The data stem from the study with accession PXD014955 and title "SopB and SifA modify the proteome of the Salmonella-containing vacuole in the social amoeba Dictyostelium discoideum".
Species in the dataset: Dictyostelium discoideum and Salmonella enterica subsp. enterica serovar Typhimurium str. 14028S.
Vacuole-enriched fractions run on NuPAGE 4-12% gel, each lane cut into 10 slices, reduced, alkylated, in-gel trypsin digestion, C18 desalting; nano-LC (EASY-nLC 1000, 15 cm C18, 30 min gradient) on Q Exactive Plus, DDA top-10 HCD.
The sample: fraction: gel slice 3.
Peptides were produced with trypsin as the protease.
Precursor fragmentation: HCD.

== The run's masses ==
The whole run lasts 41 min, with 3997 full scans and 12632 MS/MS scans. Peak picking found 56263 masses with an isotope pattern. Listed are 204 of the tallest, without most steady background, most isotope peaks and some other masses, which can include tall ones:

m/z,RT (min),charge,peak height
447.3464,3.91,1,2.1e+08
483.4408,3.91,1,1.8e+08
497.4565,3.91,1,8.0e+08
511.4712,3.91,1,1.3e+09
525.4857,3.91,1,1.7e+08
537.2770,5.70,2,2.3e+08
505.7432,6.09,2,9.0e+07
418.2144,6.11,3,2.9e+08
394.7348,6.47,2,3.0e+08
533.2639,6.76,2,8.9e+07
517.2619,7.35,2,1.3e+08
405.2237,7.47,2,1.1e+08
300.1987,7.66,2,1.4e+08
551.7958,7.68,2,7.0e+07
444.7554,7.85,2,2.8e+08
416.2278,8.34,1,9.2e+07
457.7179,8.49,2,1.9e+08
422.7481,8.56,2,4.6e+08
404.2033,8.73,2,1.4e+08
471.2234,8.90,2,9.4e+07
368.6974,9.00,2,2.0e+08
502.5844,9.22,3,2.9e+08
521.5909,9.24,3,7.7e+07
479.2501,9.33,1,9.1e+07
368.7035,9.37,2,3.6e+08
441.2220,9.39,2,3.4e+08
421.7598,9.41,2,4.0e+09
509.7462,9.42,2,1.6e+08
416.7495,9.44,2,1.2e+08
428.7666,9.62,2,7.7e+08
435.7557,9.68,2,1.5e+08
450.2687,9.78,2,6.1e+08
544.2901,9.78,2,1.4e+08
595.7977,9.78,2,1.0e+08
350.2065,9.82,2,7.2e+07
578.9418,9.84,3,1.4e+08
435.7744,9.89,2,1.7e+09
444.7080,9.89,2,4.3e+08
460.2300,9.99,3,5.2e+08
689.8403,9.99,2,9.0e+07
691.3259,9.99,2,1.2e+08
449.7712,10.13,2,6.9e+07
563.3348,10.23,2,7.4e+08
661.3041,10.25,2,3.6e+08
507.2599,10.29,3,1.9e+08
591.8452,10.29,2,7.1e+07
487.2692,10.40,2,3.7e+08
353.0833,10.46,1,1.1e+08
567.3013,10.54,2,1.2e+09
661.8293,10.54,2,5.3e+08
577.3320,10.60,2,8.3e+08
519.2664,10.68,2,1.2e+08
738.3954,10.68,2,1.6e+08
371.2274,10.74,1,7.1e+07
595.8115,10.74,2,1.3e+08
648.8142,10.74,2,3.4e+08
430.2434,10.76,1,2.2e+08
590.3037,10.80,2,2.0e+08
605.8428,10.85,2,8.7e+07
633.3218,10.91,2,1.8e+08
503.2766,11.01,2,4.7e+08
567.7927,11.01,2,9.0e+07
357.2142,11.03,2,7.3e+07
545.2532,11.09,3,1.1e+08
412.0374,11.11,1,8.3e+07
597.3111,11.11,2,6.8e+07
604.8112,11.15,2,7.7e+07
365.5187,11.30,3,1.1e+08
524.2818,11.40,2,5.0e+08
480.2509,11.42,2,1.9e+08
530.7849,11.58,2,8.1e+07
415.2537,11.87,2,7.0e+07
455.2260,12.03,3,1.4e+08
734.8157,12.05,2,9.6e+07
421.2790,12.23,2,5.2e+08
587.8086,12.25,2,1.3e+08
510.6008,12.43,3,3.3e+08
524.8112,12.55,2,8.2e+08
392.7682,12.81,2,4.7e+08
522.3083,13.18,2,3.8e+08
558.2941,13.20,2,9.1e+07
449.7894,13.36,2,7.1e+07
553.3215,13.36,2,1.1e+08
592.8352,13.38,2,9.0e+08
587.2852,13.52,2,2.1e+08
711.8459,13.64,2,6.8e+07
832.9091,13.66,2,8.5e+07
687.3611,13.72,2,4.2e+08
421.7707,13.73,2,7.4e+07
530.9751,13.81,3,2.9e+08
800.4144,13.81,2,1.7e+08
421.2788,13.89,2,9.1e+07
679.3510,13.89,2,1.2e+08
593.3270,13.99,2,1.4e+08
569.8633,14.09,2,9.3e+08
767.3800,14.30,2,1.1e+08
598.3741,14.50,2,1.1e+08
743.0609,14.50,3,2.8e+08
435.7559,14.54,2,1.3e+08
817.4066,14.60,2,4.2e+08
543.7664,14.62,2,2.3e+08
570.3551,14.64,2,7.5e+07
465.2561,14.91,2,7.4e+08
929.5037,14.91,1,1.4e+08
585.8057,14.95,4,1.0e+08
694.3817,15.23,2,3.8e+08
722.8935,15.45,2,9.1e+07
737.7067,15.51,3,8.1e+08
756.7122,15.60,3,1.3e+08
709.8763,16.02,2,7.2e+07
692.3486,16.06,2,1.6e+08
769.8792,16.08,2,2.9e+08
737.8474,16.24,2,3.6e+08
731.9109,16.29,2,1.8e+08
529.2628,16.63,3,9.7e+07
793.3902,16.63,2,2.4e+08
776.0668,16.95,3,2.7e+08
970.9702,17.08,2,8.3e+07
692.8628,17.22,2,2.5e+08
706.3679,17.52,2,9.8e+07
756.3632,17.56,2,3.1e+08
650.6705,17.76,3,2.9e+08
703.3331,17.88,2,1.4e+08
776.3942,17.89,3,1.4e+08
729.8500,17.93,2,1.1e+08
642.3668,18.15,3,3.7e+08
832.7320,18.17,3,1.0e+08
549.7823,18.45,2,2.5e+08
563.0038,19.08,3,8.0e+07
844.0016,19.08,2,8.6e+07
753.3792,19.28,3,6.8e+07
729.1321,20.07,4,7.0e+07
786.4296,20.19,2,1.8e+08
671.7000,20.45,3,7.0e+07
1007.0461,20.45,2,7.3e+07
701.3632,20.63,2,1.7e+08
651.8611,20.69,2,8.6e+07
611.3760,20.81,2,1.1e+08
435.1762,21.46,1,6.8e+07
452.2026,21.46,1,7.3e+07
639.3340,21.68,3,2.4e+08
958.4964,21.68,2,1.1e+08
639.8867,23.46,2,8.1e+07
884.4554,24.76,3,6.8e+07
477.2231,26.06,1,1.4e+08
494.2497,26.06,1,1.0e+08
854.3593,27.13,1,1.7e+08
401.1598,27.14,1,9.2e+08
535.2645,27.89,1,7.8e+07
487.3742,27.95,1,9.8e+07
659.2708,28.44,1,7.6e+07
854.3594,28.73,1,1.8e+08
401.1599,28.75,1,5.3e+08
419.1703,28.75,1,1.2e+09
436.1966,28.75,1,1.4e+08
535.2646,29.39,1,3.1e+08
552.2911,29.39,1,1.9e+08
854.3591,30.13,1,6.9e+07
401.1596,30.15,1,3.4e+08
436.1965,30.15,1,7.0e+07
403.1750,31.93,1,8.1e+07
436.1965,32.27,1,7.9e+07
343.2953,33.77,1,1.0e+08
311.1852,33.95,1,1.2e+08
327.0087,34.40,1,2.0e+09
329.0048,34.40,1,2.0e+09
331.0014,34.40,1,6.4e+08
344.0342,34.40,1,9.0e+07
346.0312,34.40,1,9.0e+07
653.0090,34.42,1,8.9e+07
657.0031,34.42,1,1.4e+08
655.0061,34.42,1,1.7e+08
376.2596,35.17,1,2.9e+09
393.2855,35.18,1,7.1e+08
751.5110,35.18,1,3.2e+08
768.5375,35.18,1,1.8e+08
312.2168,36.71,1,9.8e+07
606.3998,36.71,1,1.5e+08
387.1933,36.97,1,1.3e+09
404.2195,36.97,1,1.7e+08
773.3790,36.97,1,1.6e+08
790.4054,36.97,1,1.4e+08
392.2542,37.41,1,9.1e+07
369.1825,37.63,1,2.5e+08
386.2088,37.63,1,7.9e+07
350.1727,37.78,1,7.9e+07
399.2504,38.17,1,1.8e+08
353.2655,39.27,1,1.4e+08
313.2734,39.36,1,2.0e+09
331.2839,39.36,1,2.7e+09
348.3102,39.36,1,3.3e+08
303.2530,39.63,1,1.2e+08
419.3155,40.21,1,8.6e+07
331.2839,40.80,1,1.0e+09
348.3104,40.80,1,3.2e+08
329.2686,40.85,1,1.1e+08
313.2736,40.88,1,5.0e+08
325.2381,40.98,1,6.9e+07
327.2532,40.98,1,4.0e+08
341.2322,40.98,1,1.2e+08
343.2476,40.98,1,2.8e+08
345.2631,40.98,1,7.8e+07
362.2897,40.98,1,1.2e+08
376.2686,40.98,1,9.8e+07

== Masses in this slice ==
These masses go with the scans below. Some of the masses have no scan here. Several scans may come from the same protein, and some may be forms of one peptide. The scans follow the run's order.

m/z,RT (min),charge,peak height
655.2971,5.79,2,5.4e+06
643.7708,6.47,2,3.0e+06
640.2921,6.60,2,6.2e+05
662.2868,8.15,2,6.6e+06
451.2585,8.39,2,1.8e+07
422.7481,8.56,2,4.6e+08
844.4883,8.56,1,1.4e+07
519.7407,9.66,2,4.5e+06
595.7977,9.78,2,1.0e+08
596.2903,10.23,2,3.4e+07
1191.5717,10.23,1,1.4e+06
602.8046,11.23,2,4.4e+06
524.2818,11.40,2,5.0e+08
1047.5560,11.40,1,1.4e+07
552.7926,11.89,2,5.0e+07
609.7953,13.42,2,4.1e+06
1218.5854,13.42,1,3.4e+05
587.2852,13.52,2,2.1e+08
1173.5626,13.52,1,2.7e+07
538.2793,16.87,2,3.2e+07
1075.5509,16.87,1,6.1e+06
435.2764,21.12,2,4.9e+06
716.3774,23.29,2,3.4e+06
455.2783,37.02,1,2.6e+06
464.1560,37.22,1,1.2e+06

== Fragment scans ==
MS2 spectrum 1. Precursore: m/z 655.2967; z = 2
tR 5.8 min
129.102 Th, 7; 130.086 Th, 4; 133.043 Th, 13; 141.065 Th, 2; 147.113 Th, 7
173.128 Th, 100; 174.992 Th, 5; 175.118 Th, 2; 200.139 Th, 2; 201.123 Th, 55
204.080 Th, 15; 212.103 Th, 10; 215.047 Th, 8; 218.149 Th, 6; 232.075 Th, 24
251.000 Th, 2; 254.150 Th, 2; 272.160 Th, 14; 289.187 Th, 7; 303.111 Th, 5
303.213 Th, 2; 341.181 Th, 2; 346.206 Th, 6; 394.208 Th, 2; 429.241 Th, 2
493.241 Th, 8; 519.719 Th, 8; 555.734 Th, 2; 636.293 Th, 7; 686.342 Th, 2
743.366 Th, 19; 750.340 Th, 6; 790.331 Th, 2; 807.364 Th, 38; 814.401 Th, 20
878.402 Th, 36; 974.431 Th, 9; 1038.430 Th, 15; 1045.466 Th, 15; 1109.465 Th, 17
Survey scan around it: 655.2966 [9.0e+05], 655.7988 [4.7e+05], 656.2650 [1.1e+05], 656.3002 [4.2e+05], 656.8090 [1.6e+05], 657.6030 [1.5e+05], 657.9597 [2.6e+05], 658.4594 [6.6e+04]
Annotated peaks:
147.113  y1 +K
218.149  y2 +A
346.206  y3 +Q
493.241  y4 +M[+15.9949]
636.293  y5 +E[+14.0157]
750.340  y6 +N
807.364  y7 +G
878.402  y8 +A
1038.430  y9 +C[+57.0215]
519.719  y9++
1109.465  y10 +A
201.123  b2 +SI
272.160  b3 +A
129.102  y1-H2O
130.086  y1-NH3
200.139  y2-H2O
429.241  y4-CH4SO
686.342  y6-CH4SO
743.366  y7-CH4SO
790.331  y7-NH3
814.401  y8-CH4SO
974.431  y9-CH4SO
1045.466  y10-CH4SO
254.150  b3-H2O
173.128  a2
204.080  int AC[+57.0215]-CO
232.075  int AC[+57.0215]
303.111  int AC[+57.0215]A
133.043  imm(C(cam))
Candidate: SIAC[+57.0215]AGNE[+14.0157]M[+15.9949]QAK
Confidence: very likely

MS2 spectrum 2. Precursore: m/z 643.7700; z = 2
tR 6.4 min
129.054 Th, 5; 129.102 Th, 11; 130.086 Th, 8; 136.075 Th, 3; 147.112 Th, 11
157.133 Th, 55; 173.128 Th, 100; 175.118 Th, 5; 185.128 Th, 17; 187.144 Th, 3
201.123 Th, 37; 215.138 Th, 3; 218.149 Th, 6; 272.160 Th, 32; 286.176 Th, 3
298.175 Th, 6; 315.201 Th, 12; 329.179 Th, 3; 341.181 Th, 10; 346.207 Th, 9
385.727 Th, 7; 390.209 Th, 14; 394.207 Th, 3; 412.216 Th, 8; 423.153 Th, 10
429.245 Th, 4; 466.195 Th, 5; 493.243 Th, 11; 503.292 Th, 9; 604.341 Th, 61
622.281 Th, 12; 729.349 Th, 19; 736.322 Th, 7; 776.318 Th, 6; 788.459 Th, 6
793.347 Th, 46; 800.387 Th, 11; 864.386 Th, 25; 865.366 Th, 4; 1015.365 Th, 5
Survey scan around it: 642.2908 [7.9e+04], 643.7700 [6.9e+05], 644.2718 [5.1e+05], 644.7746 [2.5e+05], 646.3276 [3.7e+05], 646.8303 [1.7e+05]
Compared with scan 1, the neutral mass is about 23.05 Da lighter. Recurring here: that scan's b2, b3, y1, y2, y3 and y4.
Annotated peaks:
147.112  y1 +K
218.149  y2 +A
346.207  y3 +Q
493.243  y4 +M[+15.9949]
622.281  y5 +E
736.322  y6 +N
793.347  y7 +G
864.386  y8 +A
201.123  b2 +SI
272.160  b3 +A
423.153  b4 +C[+47.9847]
129.102  y1-H2O
130.086  y1-NH3
329.179  y3-NH3
429.245  y4-CH4SO
729.349  y7-CH4SO
776.318  y7-NH3
800.387  y8-CH4SO
173.128  a2
157.133  int IA-CO
185.128  int IA
Candidate: SIAC[+47.9847]AGNEM[+15.9949]QAK
Confidence: very likely

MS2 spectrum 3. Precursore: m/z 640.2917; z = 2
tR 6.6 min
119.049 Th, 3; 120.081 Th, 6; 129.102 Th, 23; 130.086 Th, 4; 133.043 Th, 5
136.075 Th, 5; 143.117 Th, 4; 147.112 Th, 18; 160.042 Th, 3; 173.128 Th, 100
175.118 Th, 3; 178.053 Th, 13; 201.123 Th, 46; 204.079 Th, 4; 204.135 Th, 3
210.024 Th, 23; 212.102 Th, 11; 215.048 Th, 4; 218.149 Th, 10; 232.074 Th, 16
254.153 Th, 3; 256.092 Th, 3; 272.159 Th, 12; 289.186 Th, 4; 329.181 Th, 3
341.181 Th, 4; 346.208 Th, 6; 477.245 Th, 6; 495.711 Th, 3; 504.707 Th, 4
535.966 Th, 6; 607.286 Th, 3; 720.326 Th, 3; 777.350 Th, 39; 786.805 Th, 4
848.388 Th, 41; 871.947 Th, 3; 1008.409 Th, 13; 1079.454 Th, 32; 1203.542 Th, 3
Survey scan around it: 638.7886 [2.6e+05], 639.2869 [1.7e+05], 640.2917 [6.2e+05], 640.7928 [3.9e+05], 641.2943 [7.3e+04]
Relative to scan 2, this peptide measures about 6.96 Da lighter. Recurring here: that scan's b2, b3, y1, y2 and y3.
Annotated peaks:
147.112  y1 +K
218.149  y2 +A
346.208  y3 +Q
477.245  y4 +M
720.326  y6 +NE
777.350  y7 +G
848.388  y8 +A
1008.409  y9 +C[+57.0215]
504.707  y9++
1079.454  y10 +A
201.123  b2 +SI
272.159  b3 +A
129.102  y1-H2O
130.086  y1-NH3
329.181  y3-NH3
495.711  y9-H2O++
254.153  b3-H2O
173.128  a2
204.079  int AC[+57.0215]-CO
232.074  int AC[+57.0215]
133.043  imm(C(cam))
Candidate: SIAC[+57.0215]AGNEMQAK
Confidence: near certain

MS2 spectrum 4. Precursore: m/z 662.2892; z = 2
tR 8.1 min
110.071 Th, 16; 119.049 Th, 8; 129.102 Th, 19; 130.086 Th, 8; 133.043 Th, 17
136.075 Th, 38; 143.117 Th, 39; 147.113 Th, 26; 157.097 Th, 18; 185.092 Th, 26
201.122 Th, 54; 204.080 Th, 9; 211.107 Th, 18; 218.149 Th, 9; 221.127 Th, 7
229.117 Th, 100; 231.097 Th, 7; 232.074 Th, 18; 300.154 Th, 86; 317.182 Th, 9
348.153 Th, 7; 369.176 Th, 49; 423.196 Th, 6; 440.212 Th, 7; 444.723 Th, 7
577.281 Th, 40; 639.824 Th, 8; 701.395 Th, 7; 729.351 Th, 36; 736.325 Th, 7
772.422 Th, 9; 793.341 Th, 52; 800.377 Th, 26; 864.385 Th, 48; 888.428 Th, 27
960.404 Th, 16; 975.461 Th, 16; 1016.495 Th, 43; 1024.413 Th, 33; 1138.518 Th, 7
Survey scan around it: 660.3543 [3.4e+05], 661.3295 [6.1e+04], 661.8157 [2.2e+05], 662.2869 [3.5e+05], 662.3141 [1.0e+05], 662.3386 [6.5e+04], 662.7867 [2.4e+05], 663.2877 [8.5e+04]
Relative to scan 2, the neutral mass is about 37.04 Da heavier. Recurring here: that scan's y1, y2, y6, y7 and y8.
Annotated peaks:
147.113  y1 +K
218.149  y2 +A
736.325  y6
793.341  y7 +G
864.385  y8 +A
1024.413  y9 +C[+57.0215]
229.117  b2 +[+27.9949]-SI
300.154  b3 +A
129.102  y1-H2O
130.086  y1-NH3
729.351  y7-CH4SO
211.107  b2-H2O
201.122  a2
204.080  int AC[+57.0215]-CO
232.074  int AC[+57.0215]
133.043  imm(C(cam))
Candidate: [+27.9949]-SIAC[+57.0215]AGNEM[+15.9949]QAK
Confidence: likely
Could also be: S[+27.9949]IAC[+57.0215]AGNEM[+15.9949]QAK [long shot]

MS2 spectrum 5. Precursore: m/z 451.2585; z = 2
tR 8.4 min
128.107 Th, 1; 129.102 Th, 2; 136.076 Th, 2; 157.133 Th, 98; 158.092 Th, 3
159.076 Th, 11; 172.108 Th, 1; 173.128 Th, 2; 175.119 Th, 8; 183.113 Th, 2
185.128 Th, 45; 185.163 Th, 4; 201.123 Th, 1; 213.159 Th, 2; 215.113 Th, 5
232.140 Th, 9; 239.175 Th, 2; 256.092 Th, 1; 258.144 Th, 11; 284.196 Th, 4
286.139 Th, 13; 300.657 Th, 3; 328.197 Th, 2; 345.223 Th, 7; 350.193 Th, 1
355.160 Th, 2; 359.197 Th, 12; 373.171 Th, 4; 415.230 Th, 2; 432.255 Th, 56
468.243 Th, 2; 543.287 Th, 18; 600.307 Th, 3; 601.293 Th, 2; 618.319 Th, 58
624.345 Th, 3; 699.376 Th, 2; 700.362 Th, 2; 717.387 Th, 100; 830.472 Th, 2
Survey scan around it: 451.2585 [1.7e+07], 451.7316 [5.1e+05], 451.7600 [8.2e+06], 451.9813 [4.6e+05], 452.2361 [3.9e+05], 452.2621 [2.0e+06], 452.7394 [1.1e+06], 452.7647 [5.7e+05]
Annotated peaks:
175.119  y1 +R
232.140  y2 +G
345.223  y3 +I
432.255  y4 +S
618.319  y5 +E[+57.0215]
717.387  y6 +V
359.197  y6++
830.472  y7 +I
185.128  b2 +AI
284.196  b3 +V
158.092  y1-NH3
215.113  y2-NH3
328.197  y3-NH3
415.230  y4-NH3
600.307  y5-H2O
601.293  y5-NH3
300.657  y5-H2O++
699.376  y6-H2O
700.362  y6-NH3
350.193  y6-H2O++
157.133  a2
173.128  int SI-CO
183.113  int SI-H2O
185.163  int IV-CO
201.123  int SI
213.159  int IV
258.144  int SIG
286.139  int VE[+57.0215]
355.160  int VE[+57.0215]S-H2O
373.171  int VE[+57.0215]S
Candidate: AIVE[+57.0215]SIGR
Confidence: very likely

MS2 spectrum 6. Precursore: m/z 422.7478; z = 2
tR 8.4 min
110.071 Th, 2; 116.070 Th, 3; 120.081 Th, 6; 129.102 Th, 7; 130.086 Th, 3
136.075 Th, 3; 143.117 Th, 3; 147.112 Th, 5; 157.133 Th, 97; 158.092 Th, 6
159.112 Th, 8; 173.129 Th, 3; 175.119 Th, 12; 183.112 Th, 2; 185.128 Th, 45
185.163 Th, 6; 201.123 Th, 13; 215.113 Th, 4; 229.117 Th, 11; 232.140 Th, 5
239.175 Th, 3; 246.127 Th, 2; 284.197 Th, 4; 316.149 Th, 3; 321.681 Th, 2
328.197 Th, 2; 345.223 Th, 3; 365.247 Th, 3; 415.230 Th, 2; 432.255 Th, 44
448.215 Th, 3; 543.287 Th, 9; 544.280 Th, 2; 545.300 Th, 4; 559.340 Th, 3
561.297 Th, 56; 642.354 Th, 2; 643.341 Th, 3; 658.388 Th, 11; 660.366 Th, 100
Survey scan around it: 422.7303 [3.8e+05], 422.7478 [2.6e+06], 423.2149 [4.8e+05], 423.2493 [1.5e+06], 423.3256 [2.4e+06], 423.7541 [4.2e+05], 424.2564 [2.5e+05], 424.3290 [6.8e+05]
Relative to scan 5, this peptide measures about 57.02 Da lighter. The peaks in common include scan 5's b2, b3, y1, y2, y3 and y4. Moved by the same mass: that scan's y5 to 561.297, y6 to 660.366.
Annotated peaks:
175.119  y1 +R
232.140  y2 +G
345.223  y3 +I
432.255  y4 +S
561.297  y5 +E
660.366  y6 +V
185.128  b2 +AI
284.197  b3 +V
158.092  y1-NH3
215.113  y2-NH3
328.197  y3-NH3
415.230  y4-NH3
543.287  y5-H2O
642.354  y6-H2O
643.341  y6-NH3
321.681  y6-H2O++
157.133  a2
173.129  int SI-CO
183.112  int SI-H2O
201.123  int SI
229.117  int VE
316.149  int VES
Candidate: AIVESIGR
Confidence: near certain

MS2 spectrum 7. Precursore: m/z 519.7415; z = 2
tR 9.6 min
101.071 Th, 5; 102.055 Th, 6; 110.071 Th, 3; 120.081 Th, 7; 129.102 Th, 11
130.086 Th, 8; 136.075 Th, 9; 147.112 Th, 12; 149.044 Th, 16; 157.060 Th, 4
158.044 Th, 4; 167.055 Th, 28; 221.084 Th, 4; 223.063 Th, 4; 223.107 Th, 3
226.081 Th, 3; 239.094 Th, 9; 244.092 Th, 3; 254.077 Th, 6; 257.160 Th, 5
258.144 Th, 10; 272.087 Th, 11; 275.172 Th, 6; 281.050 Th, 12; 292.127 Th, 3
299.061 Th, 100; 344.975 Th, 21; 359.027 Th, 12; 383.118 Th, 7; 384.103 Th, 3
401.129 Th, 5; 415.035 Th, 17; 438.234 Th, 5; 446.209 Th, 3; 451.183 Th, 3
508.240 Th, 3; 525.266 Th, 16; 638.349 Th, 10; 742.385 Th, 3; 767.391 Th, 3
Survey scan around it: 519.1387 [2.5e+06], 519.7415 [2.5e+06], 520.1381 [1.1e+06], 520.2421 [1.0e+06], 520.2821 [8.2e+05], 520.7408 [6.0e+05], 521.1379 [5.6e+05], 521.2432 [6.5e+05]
Annotated peaks:
147.112  y1 +K
275.172  y2 +Q
438.234  y3 +Y
525.266  y4 +S
638.349  y5 +L
767.391  y6 +E
158.044  b1 +[+27.9949]-E
272.087  b2 +N
401.129  b3 +E
129.102  y1-H2O
130.086  y1-NH3
257.160  y2-H2O
258.144  y2-NH3
508.240  y4-NH3
254.077  b2-H2O
383.118  b3-H2O
384.103  b3-NH3
244.092  a2
101.071  imm(Q)
102.055  imm(E)
136.075  imm(Y)
Candidate: [+27.9949]-ENELSYQK
Confidence: likely

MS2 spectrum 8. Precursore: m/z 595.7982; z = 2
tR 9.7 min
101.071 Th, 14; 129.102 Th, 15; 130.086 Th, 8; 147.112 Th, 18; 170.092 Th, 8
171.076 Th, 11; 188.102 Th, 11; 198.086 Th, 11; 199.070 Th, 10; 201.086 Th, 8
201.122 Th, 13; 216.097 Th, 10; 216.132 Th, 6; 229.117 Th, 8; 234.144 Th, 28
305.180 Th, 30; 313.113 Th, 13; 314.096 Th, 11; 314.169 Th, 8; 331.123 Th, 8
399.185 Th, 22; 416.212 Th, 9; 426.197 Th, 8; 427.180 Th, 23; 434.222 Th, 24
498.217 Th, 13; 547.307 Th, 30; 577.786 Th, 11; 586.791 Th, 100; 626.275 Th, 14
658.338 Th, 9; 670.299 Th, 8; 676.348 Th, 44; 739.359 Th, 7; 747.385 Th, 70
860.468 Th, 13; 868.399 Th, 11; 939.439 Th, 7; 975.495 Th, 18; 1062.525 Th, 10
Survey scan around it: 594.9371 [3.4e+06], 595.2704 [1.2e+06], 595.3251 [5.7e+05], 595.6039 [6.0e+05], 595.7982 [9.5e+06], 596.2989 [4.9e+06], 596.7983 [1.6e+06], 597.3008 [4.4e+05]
Annotated peaks:
147.112  y1 +K
234.144  y2 +S
305.180  y3 +A
434.222  y4 +E
547.307  y5 +I
676.348  y6 +E
747.385  y7 +A
860.468  y8 +L
975.495  y9 +D
1062.525  y10 +S
216.097  b2 +QS
331.123  b3 +D
129.102  y1-H2O
130.086  y1-NH3
216.132  y2-H2O
416.212  y4-H2O
658.338  y6-H2O
198.086  b2-H2O
199.070  b2-NH3
313.113  b3-H2O
314.096  b3-NH3
426.197  b4-H2O
427.180  b4-NH3
498.217  b5-NH3
626.275  b6-H2O
739.359  b7-H2O
868.399  b8-H2O
939.439  b9-H2O
101.071  a1
188.102  a2
586.791  p-H2O++
201.086  int AE
201.122  int DL-CO
229.117  int DL
314.169  int LAE
Candidate: QSDLAEIEASK
Confidence: near certain

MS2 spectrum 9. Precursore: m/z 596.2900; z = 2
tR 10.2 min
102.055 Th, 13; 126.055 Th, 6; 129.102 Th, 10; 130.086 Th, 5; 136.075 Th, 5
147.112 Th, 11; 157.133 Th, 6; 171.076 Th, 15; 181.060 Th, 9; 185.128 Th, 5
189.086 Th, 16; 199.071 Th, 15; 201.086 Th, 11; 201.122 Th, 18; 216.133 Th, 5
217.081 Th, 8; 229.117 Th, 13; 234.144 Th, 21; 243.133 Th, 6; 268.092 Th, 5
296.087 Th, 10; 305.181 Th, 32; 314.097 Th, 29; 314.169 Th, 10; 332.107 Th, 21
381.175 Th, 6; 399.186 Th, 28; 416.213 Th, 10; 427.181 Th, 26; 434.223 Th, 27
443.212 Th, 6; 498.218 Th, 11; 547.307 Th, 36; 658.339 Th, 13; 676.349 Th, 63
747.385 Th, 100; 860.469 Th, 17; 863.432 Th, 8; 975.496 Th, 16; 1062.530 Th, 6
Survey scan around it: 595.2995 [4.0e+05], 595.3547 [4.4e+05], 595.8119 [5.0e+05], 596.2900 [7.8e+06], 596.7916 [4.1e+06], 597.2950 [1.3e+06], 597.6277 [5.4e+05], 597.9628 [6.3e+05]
Compared with scan 8, this peptide measures about 0.98 Da heavier. The peaks in common include scan 8's y3, y4, y5, y6, y7, y8, y9 and y10. Shifted by that mass: that scan's b2 to 217.081, b3 to 332.107.
Annotated peaks:
147.112  y1 +K
234.144  y2 +S
305.181  y3 +A
434.223  y4 +E
547.307  y5 +I
676.349  y6 +E
747.385  y7 +A
860.469  y8 +L
975.496  y9 +D
1062.530  y10 +S
217.081  b2 +Q[+0.9840]S
332.107  b3 +D
129.102  y1-H2O
130.086  y1-NH3
216.133  y2-H2O
416.213  y4-H2O
658.339  y6-H2O
199.071  b2-H2O
314.097  b3-H2O
427.181  b4-H2O
498.218  b5-H2O
102.055  a1
189.086  a2
157.133  int LA-CO
185.128  int LA
201.086  int AE
201.122  int DL-CO
229.117  int DL
243.133  int EI
314.169  int LAE
443.212  int AEIE
Candidate: Q[+0.9840]SDLAEIEASK
Confidence: near certain

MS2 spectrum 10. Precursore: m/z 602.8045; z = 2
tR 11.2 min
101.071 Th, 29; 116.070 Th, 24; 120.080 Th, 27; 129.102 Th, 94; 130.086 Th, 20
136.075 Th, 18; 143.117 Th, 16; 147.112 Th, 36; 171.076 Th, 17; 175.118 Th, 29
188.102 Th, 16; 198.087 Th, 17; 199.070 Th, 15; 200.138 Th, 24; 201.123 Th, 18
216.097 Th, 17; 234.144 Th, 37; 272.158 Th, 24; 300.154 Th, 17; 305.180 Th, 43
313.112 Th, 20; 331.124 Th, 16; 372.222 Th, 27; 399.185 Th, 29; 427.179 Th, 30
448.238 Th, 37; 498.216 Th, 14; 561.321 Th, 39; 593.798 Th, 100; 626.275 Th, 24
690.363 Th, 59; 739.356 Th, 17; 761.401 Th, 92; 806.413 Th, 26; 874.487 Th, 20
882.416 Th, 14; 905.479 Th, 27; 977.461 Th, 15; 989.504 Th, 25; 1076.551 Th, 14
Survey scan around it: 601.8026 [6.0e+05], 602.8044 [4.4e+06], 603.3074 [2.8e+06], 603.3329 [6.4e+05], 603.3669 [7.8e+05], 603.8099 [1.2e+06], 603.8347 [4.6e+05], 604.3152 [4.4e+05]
Relative to scan 8, this peptide measures about 14.01 Da heavier. The peaks in common include that scan's b2, b3, y1, y2 and y3. Shifted by that mass: that scan's y4 to 448.238, y5 to 561.321, y6 to 690.363, y7 to 761.401, y8 to 874.487.
Annotated peaks:
147.112  y1 +K
234.144  y2 +S
305.180  y3 +A
448.238  y4 +E[+14.0157]
561.321  y5 +I
690.363  y6 +E
761.401  y7 +A
874.487  y8 +L
989.504  y9 +D
1076.551  y10 +S
216.097  b2 +QS
331.124  b3 +D
129.102  y1-H2O
130.086  y1-NH3
272.158  y5-H2O++
198.087  b2-H2O
199.070  b2-NH3
313.112  b3-H2O
427.179  b4-NH3
498.216  b5-NH3
626.275  b6-H2O
739.356  b7-H2O
882.416  b8-H2O
101.071  a1
188.102  a2
593.798  p-H2O++
300.154  int DLA
Candidate: QSDLAEIE[+14.0157]ASK
Confidence: very likely

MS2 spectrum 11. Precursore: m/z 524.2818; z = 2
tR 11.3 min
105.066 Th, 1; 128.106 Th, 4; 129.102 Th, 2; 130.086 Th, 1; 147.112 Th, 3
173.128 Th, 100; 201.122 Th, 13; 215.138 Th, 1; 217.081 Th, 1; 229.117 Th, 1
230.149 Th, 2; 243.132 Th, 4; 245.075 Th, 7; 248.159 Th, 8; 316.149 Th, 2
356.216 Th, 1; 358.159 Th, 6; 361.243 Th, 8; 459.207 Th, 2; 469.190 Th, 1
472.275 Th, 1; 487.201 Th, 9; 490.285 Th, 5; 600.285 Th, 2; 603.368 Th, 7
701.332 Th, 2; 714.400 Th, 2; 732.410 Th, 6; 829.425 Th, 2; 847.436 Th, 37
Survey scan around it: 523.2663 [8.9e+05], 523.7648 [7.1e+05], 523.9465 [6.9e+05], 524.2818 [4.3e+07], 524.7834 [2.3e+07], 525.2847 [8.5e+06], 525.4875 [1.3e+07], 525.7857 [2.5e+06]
Annotated peaks:
147.112  y1 +K
248.159  y2 +T
361.243  y3 +L
490.285  y4 +E
603.368  y5 +L
732.410  y6 +E
847.436  y7 +D
201.122  b2 +SI
316.149  b3 +D
129.102  y1-H2O
130.086  y1-NH3
230.149  y2-H2O
472.275  y4-H2O
714.400  y6-H2O
829.425  y7-H2O
173.128  a2
215.138  int LT
217.081  int DE-CO
229.117  int ID
243.132  int EL
245.075  int DE
356.216  int LEL
358.159  int IDE
487.201  int DELE
Candidate: SIDELELTK
Confidence: near certain

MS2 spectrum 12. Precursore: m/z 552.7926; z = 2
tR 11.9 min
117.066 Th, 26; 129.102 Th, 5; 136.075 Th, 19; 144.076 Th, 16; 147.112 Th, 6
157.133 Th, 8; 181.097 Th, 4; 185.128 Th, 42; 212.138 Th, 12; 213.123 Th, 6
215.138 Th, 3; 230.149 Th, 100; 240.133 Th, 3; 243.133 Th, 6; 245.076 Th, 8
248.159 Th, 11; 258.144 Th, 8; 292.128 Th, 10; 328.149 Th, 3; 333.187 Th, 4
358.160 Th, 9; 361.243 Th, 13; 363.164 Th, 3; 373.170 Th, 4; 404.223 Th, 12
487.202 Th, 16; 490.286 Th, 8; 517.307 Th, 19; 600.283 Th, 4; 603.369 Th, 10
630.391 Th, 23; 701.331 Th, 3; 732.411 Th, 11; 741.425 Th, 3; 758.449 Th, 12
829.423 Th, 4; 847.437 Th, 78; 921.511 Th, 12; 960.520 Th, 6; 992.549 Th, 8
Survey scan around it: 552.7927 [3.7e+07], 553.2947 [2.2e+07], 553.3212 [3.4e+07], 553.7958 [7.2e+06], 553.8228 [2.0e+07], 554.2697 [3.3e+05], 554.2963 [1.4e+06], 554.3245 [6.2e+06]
Against scan 11, the neutral mass is about 57.02 Da heavier. Shared peaks include scan 11's y1, y2, y3, y4, y5, y6 and y7. Shifted by that mass: that scan's b2 to 258.144, b3 to 373.170.
Annotated peaks:
147.112  y1 +K
248.159  y2 +T
361.243  y3 +L
490.286  y4 +E
603.369  y5 +L
732.411  y6 +E
847.437  y7 +D
960.520  y8 +I
258.144  b2 +[+57.0215]-SI
373.170  b3 +D
129.102  y1-H2O
829.423  y7-H2O
240.133  b2-H2O
117.066  a1
230.149  a2
215.138  int LT
243.133  int EL
245.076  int DE
358.160  int IDE
487.202  int DELE
Candidate: [+57.0215]-SIDELELTK
Confidence: likely

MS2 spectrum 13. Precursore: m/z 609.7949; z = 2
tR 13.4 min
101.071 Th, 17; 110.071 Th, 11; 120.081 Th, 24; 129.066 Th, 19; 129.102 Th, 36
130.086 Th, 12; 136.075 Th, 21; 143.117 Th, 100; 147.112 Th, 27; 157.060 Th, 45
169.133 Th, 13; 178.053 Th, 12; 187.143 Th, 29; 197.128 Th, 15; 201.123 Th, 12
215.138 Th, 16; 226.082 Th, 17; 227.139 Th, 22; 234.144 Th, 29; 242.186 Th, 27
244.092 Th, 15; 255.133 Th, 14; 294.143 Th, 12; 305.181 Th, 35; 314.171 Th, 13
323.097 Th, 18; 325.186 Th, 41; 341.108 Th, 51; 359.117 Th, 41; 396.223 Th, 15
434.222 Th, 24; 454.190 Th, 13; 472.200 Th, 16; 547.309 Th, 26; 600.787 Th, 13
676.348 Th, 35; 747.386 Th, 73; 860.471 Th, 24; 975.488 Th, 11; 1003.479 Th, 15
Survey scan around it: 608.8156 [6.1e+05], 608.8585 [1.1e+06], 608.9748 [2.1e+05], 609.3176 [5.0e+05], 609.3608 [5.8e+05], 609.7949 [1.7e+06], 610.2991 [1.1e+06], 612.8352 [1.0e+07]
Compared with scan 8, the neutral mass is about 27.99 Da heavier. Shared peaks include scan 8's y2, y3, y4, y5, y6, y7, y8 and y9. Shifted by that mass: that scan's b2 to 244.092, b3 to 359.117.
Annotated peaks:
147.112  y1 +K
234.144  y2 +S
305.181  y3 +A
434.222  y4 +E
547.309  y5 +I
676.348  y6 +E
747.386  y7 +A
860.471  y8 +L
975.488  y9 +D
157.060  b1 +[+27.9949]-Q
244.092  b2 +S
359.117  b3 +D
472.200  b4 +L
129.102  y1-H2O
130.086  y1-NH3
226.082  b2-H2O
341.108  b3-H2O
454.190  b4-H2O
129.066  a1
600.787  p-H2O++
314.171  int LAE
101.071  imm(Q)
Candidate: [+27.9949]-QSDLAEIEASK
Confidence: very likely

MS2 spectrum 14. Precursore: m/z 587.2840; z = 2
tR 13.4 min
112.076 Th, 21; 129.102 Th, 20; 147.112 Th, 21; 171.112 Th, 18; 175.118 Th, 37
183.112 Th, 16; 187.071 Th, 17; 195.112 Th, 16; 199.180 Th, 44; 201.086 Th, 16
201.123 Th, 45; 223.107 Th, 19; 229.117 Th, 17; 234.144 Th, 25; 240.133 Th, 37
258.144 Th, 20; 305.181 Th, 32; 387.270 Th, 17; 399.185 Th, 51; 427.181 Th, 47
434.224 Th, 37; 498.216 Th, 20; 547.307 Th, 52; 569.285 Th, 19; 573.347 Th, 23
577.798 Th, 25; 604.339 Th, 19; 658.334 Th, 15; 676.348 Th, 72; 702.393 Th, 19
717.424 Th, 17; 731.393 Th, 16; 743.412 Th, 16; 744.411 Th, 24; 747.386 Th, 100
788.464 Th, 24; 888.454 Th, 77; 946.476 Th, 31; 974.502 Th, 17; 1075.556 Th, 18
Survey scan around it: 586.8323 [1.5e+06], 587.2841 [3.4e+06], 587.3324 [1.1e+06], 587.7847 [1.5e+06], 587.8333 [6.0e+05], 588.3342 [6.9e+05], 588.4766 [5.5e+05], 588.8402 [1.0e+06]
Against scan 8, the neutral mass is about 17.03 Da lighter. The peaks in common include that scan's y1, y2, y3, y4, y5, y6 and y7.
Annotated peaks:
147.112  y1 +K
234.144  y2 +S
305.181  y3 +A
434.224  y4 +E
547.307  y5 +I
676.348  y6 +E
747.386  y7 +A
427.181  b4
498.216  b5 +A
129.102  y1-H2O
658.334  y6-H2O
399.185  a4
Candidate: [-17.0265]-QSDLAEIEASK
Confidence: near certain

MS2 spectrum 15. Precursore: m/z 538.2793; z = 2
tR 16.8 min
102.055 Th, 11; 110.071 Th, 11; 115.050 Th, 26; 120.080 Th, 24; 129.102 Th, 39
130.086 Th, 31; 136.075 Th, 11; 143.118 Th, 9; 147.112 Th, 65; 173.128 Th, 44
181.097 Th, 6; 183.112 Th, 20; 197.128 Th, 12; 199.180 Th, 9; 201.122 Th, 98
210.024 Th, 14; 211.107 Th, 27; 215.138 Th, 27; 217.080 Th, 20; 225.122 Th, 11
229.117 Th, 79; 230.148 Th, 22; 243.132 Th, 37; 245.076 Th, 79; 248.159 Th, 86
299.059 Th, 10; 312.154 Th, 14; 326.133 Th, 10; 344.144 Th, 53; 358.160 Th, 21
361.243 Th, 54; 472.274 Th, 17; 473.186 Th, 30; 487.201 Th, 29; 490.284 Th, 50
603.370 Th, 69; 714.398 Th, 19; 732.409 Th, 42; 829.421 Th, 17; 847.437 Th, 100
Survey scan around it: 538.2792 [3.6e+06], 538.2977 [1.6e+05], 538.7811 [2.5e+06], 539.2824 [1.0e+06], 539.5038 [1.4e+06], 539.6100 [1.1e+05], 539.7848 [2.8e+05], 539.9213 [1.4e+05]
Compared with scan 11, the neutral mass is about 28.00 Da heavier. The peaks in common include scan 11's y1, y2, y3, y4, y5, y6 and y7. Shifted by that mass: scan 11's b2 to 229.117, b3 to 344.144.
Annotated peaks:
147.112  y1 +K
248.159  y2 +T
361.243  y3 +L
490.284  y4 +E
603.370  y5 +L
732.409  y6 +E
847.437  y7 +D
229.117  b2 +[+27.9949]-SI
344.144  b3 +D
473.186  b4 +E
129.102  y1-H2O
130.086  y1-NH3
230.148  y2-H2O
472.274  y4-H2O
714.398  y6-H2O
829.421  y7-H2O
211.107  b2-H2O
326.133  b3-H2O
201.122  a2
197.128  int LT-H2O
215.138  int LT
217.080  int DE-CO
225.122  int EL-H2O
243.132  int EL
245.076  int DE
358.160  int IDE
487.201  int DELE
102.055  imm(E)
Candidate: [+27.9949]-SIDELELTK
Confidence: very likely

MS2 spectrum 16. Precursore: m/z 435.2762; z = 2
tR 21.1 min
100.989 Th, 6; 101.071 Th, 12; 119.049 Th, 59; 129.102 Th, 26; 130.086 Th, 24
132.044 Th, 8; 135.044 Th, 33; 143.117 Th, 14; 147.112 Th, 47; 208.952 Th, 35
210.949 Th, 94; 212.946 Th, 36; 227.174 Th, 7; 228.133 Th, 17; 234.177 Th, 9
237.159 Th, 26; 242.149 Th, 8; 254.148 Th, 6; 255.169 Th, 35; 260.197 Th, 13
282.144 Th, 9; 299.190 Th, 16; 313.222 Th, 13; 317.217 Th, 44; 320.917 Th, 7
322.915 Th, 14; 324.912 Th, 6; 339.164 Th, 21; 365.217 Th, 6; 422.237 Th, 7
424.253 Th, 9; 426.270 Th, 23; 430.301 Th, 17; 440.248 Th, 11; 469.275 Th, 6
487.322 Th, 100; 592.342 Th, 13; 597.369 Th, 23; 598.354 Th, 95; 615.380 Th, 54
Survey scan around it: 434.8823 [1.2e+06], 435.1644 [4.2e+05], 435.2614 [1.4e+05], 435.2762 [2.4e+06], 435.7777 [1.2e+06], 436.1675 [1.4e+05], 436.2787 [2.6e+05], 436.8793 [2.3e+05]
Annotated peaks:
147.112  y1 +K
260.197  y2 +L
317.217  y3 +G
430.301  y4 +L
487.322  y5 +G
615.380  y6 +Q
255.169  b2 +[+27.9949]-LL
440.248  b4 +QG
129.102  y1-H2O
130.086  y1-NH3
598.354  y6-NH3
237.159  b2-H2O
365.217  b3-H2O
422.237  b4-H2O
592.342  b6-H2O
227.174  a2
426.270  p-H2O++
228.133  int GLG
242.149  int LQ
101.071  imm(Q)
Candidate: [+27.9949]-LLQGLGLK
Confidence: likely

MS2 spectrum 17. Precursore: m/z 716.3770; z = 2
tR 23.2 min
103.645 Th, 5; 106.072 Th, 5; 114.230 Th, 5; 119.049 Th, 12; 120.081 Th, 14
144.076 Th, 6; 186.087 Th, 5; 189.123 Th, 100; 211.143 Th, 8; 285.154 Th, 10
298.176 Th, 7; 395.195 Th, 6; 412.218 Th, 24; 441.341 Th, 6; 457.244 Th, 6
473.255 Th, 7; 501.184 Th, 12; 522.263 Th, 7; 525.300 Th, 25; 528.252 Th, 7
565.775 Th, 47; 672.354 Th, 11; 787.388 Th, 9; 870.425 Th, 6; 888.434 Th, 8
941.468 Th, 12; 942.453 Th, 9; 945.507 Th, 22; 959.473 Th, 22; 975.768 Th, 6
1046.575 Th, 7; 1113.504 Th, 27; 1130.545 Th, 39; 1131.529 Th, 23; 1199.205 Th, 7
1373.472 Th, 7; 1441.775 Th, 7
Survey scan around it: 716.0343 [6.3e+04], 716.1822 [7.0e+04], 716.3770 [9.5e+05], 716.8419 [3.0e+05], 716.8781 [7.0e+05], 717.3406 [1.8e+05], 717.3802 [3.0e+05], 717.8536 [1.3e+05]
Annotated peaks:
189.123  y2 +IG
298.176  b3 +SPL
412.218  b4 +N
525.300  b5 +L
787.388  b7 +FD
888.434  b8 +T
959.473  b9 +A
1130.545  b11 +NG
395.195  b4-NH3
870.425  b8-H2O
941.468  b9-H2O
942.453  b9-NH3
1113.504  b11-NH3
186.087  int AN
211.143  int PL
285.154  int NGI
120.081  imm(F)
Candidate: SPLNLFDTANGIIG
Confidence: near certain

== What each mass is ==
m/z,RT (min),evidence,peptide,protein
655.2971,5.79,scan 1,SIAC[+57.0215]AGNE[+14.0157]M[+15.9949]QAK,mvpA
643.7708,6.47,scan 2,SIAC[+47.9847]AGNEM[+15.9949]QAK,mvpA
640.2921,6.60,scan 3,SIAC[+57.0215]AGNEMQAK,mvpA
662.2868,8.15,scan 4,[+27.9949]-SIAC[+57.0215]AGNEM[+15.9949]QAK (site uncertain),mvpA
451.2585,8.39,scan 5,AIVE[+57.0215]SIGR,mvpA
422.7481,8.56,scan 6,AIVESIGR,mvpA
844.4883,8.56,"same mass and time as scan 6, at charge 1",AIVESIGR,mvpA
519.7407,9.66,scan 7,[+27.9949]-ENELSYQK (uncertain),"mvpA, if the peptide is right"
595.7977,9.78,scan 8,QSDLAEIEASK,mvpA
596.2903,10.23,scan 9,Q[+0.9840]SDLAEIEASK,mvpA
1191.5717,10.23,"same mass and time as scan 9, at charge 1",Q[+0.9840]SDLAEIEASK,mvpA
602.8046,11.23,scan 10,QSDLAEIE[+14.0157]ASK,mvpA
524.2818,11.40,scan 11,SIDELELTK,mvpA
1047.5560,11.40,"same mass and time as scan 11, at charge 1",SIDELELTK,mvpA
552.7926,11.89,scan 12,[+57.0215]-SIDELELTK (uncertain),"mvpA, if the peptide is right"
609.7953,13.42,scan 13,[+27.9949]-QSDLAEIEASK,mvpA
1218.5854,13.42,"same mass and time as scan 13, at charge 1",[+27.9949]-QSDLAEIEASK,mvpA
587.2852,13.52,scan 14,[-17.0265]-QSDLAEIEASK,mvpA
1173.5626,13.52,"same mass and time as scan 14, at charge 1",[-17.0265]-QSDLAEIEASK,mvpA
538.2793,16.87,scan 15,[+27.9949]-SIDELELTK,mvpA
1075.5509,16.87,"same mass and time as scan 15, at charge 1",[+27.9949]-SIDELELTK,mvpA
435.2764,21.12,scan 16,[+27.9949]-LLQGLGLK (uncertain),"mvpA, if the peptide is right"
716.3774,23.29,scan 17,SPLNLFDTANGIIG,mvpA
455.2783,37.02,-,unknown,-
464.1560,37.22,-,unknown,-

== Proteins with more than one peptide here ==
- Scans 1, 2, 3, 4, 5, 6, 8, 9, 10, 11, 13, 14, 15 and 17: 5 peptides of Major vault protein alpha (mvpA, P34118). These scans cover residues 749-768, 771-778, 783-794 and 811-824 of its 843 residues. Scans 7, 12 and 16 may belong here too.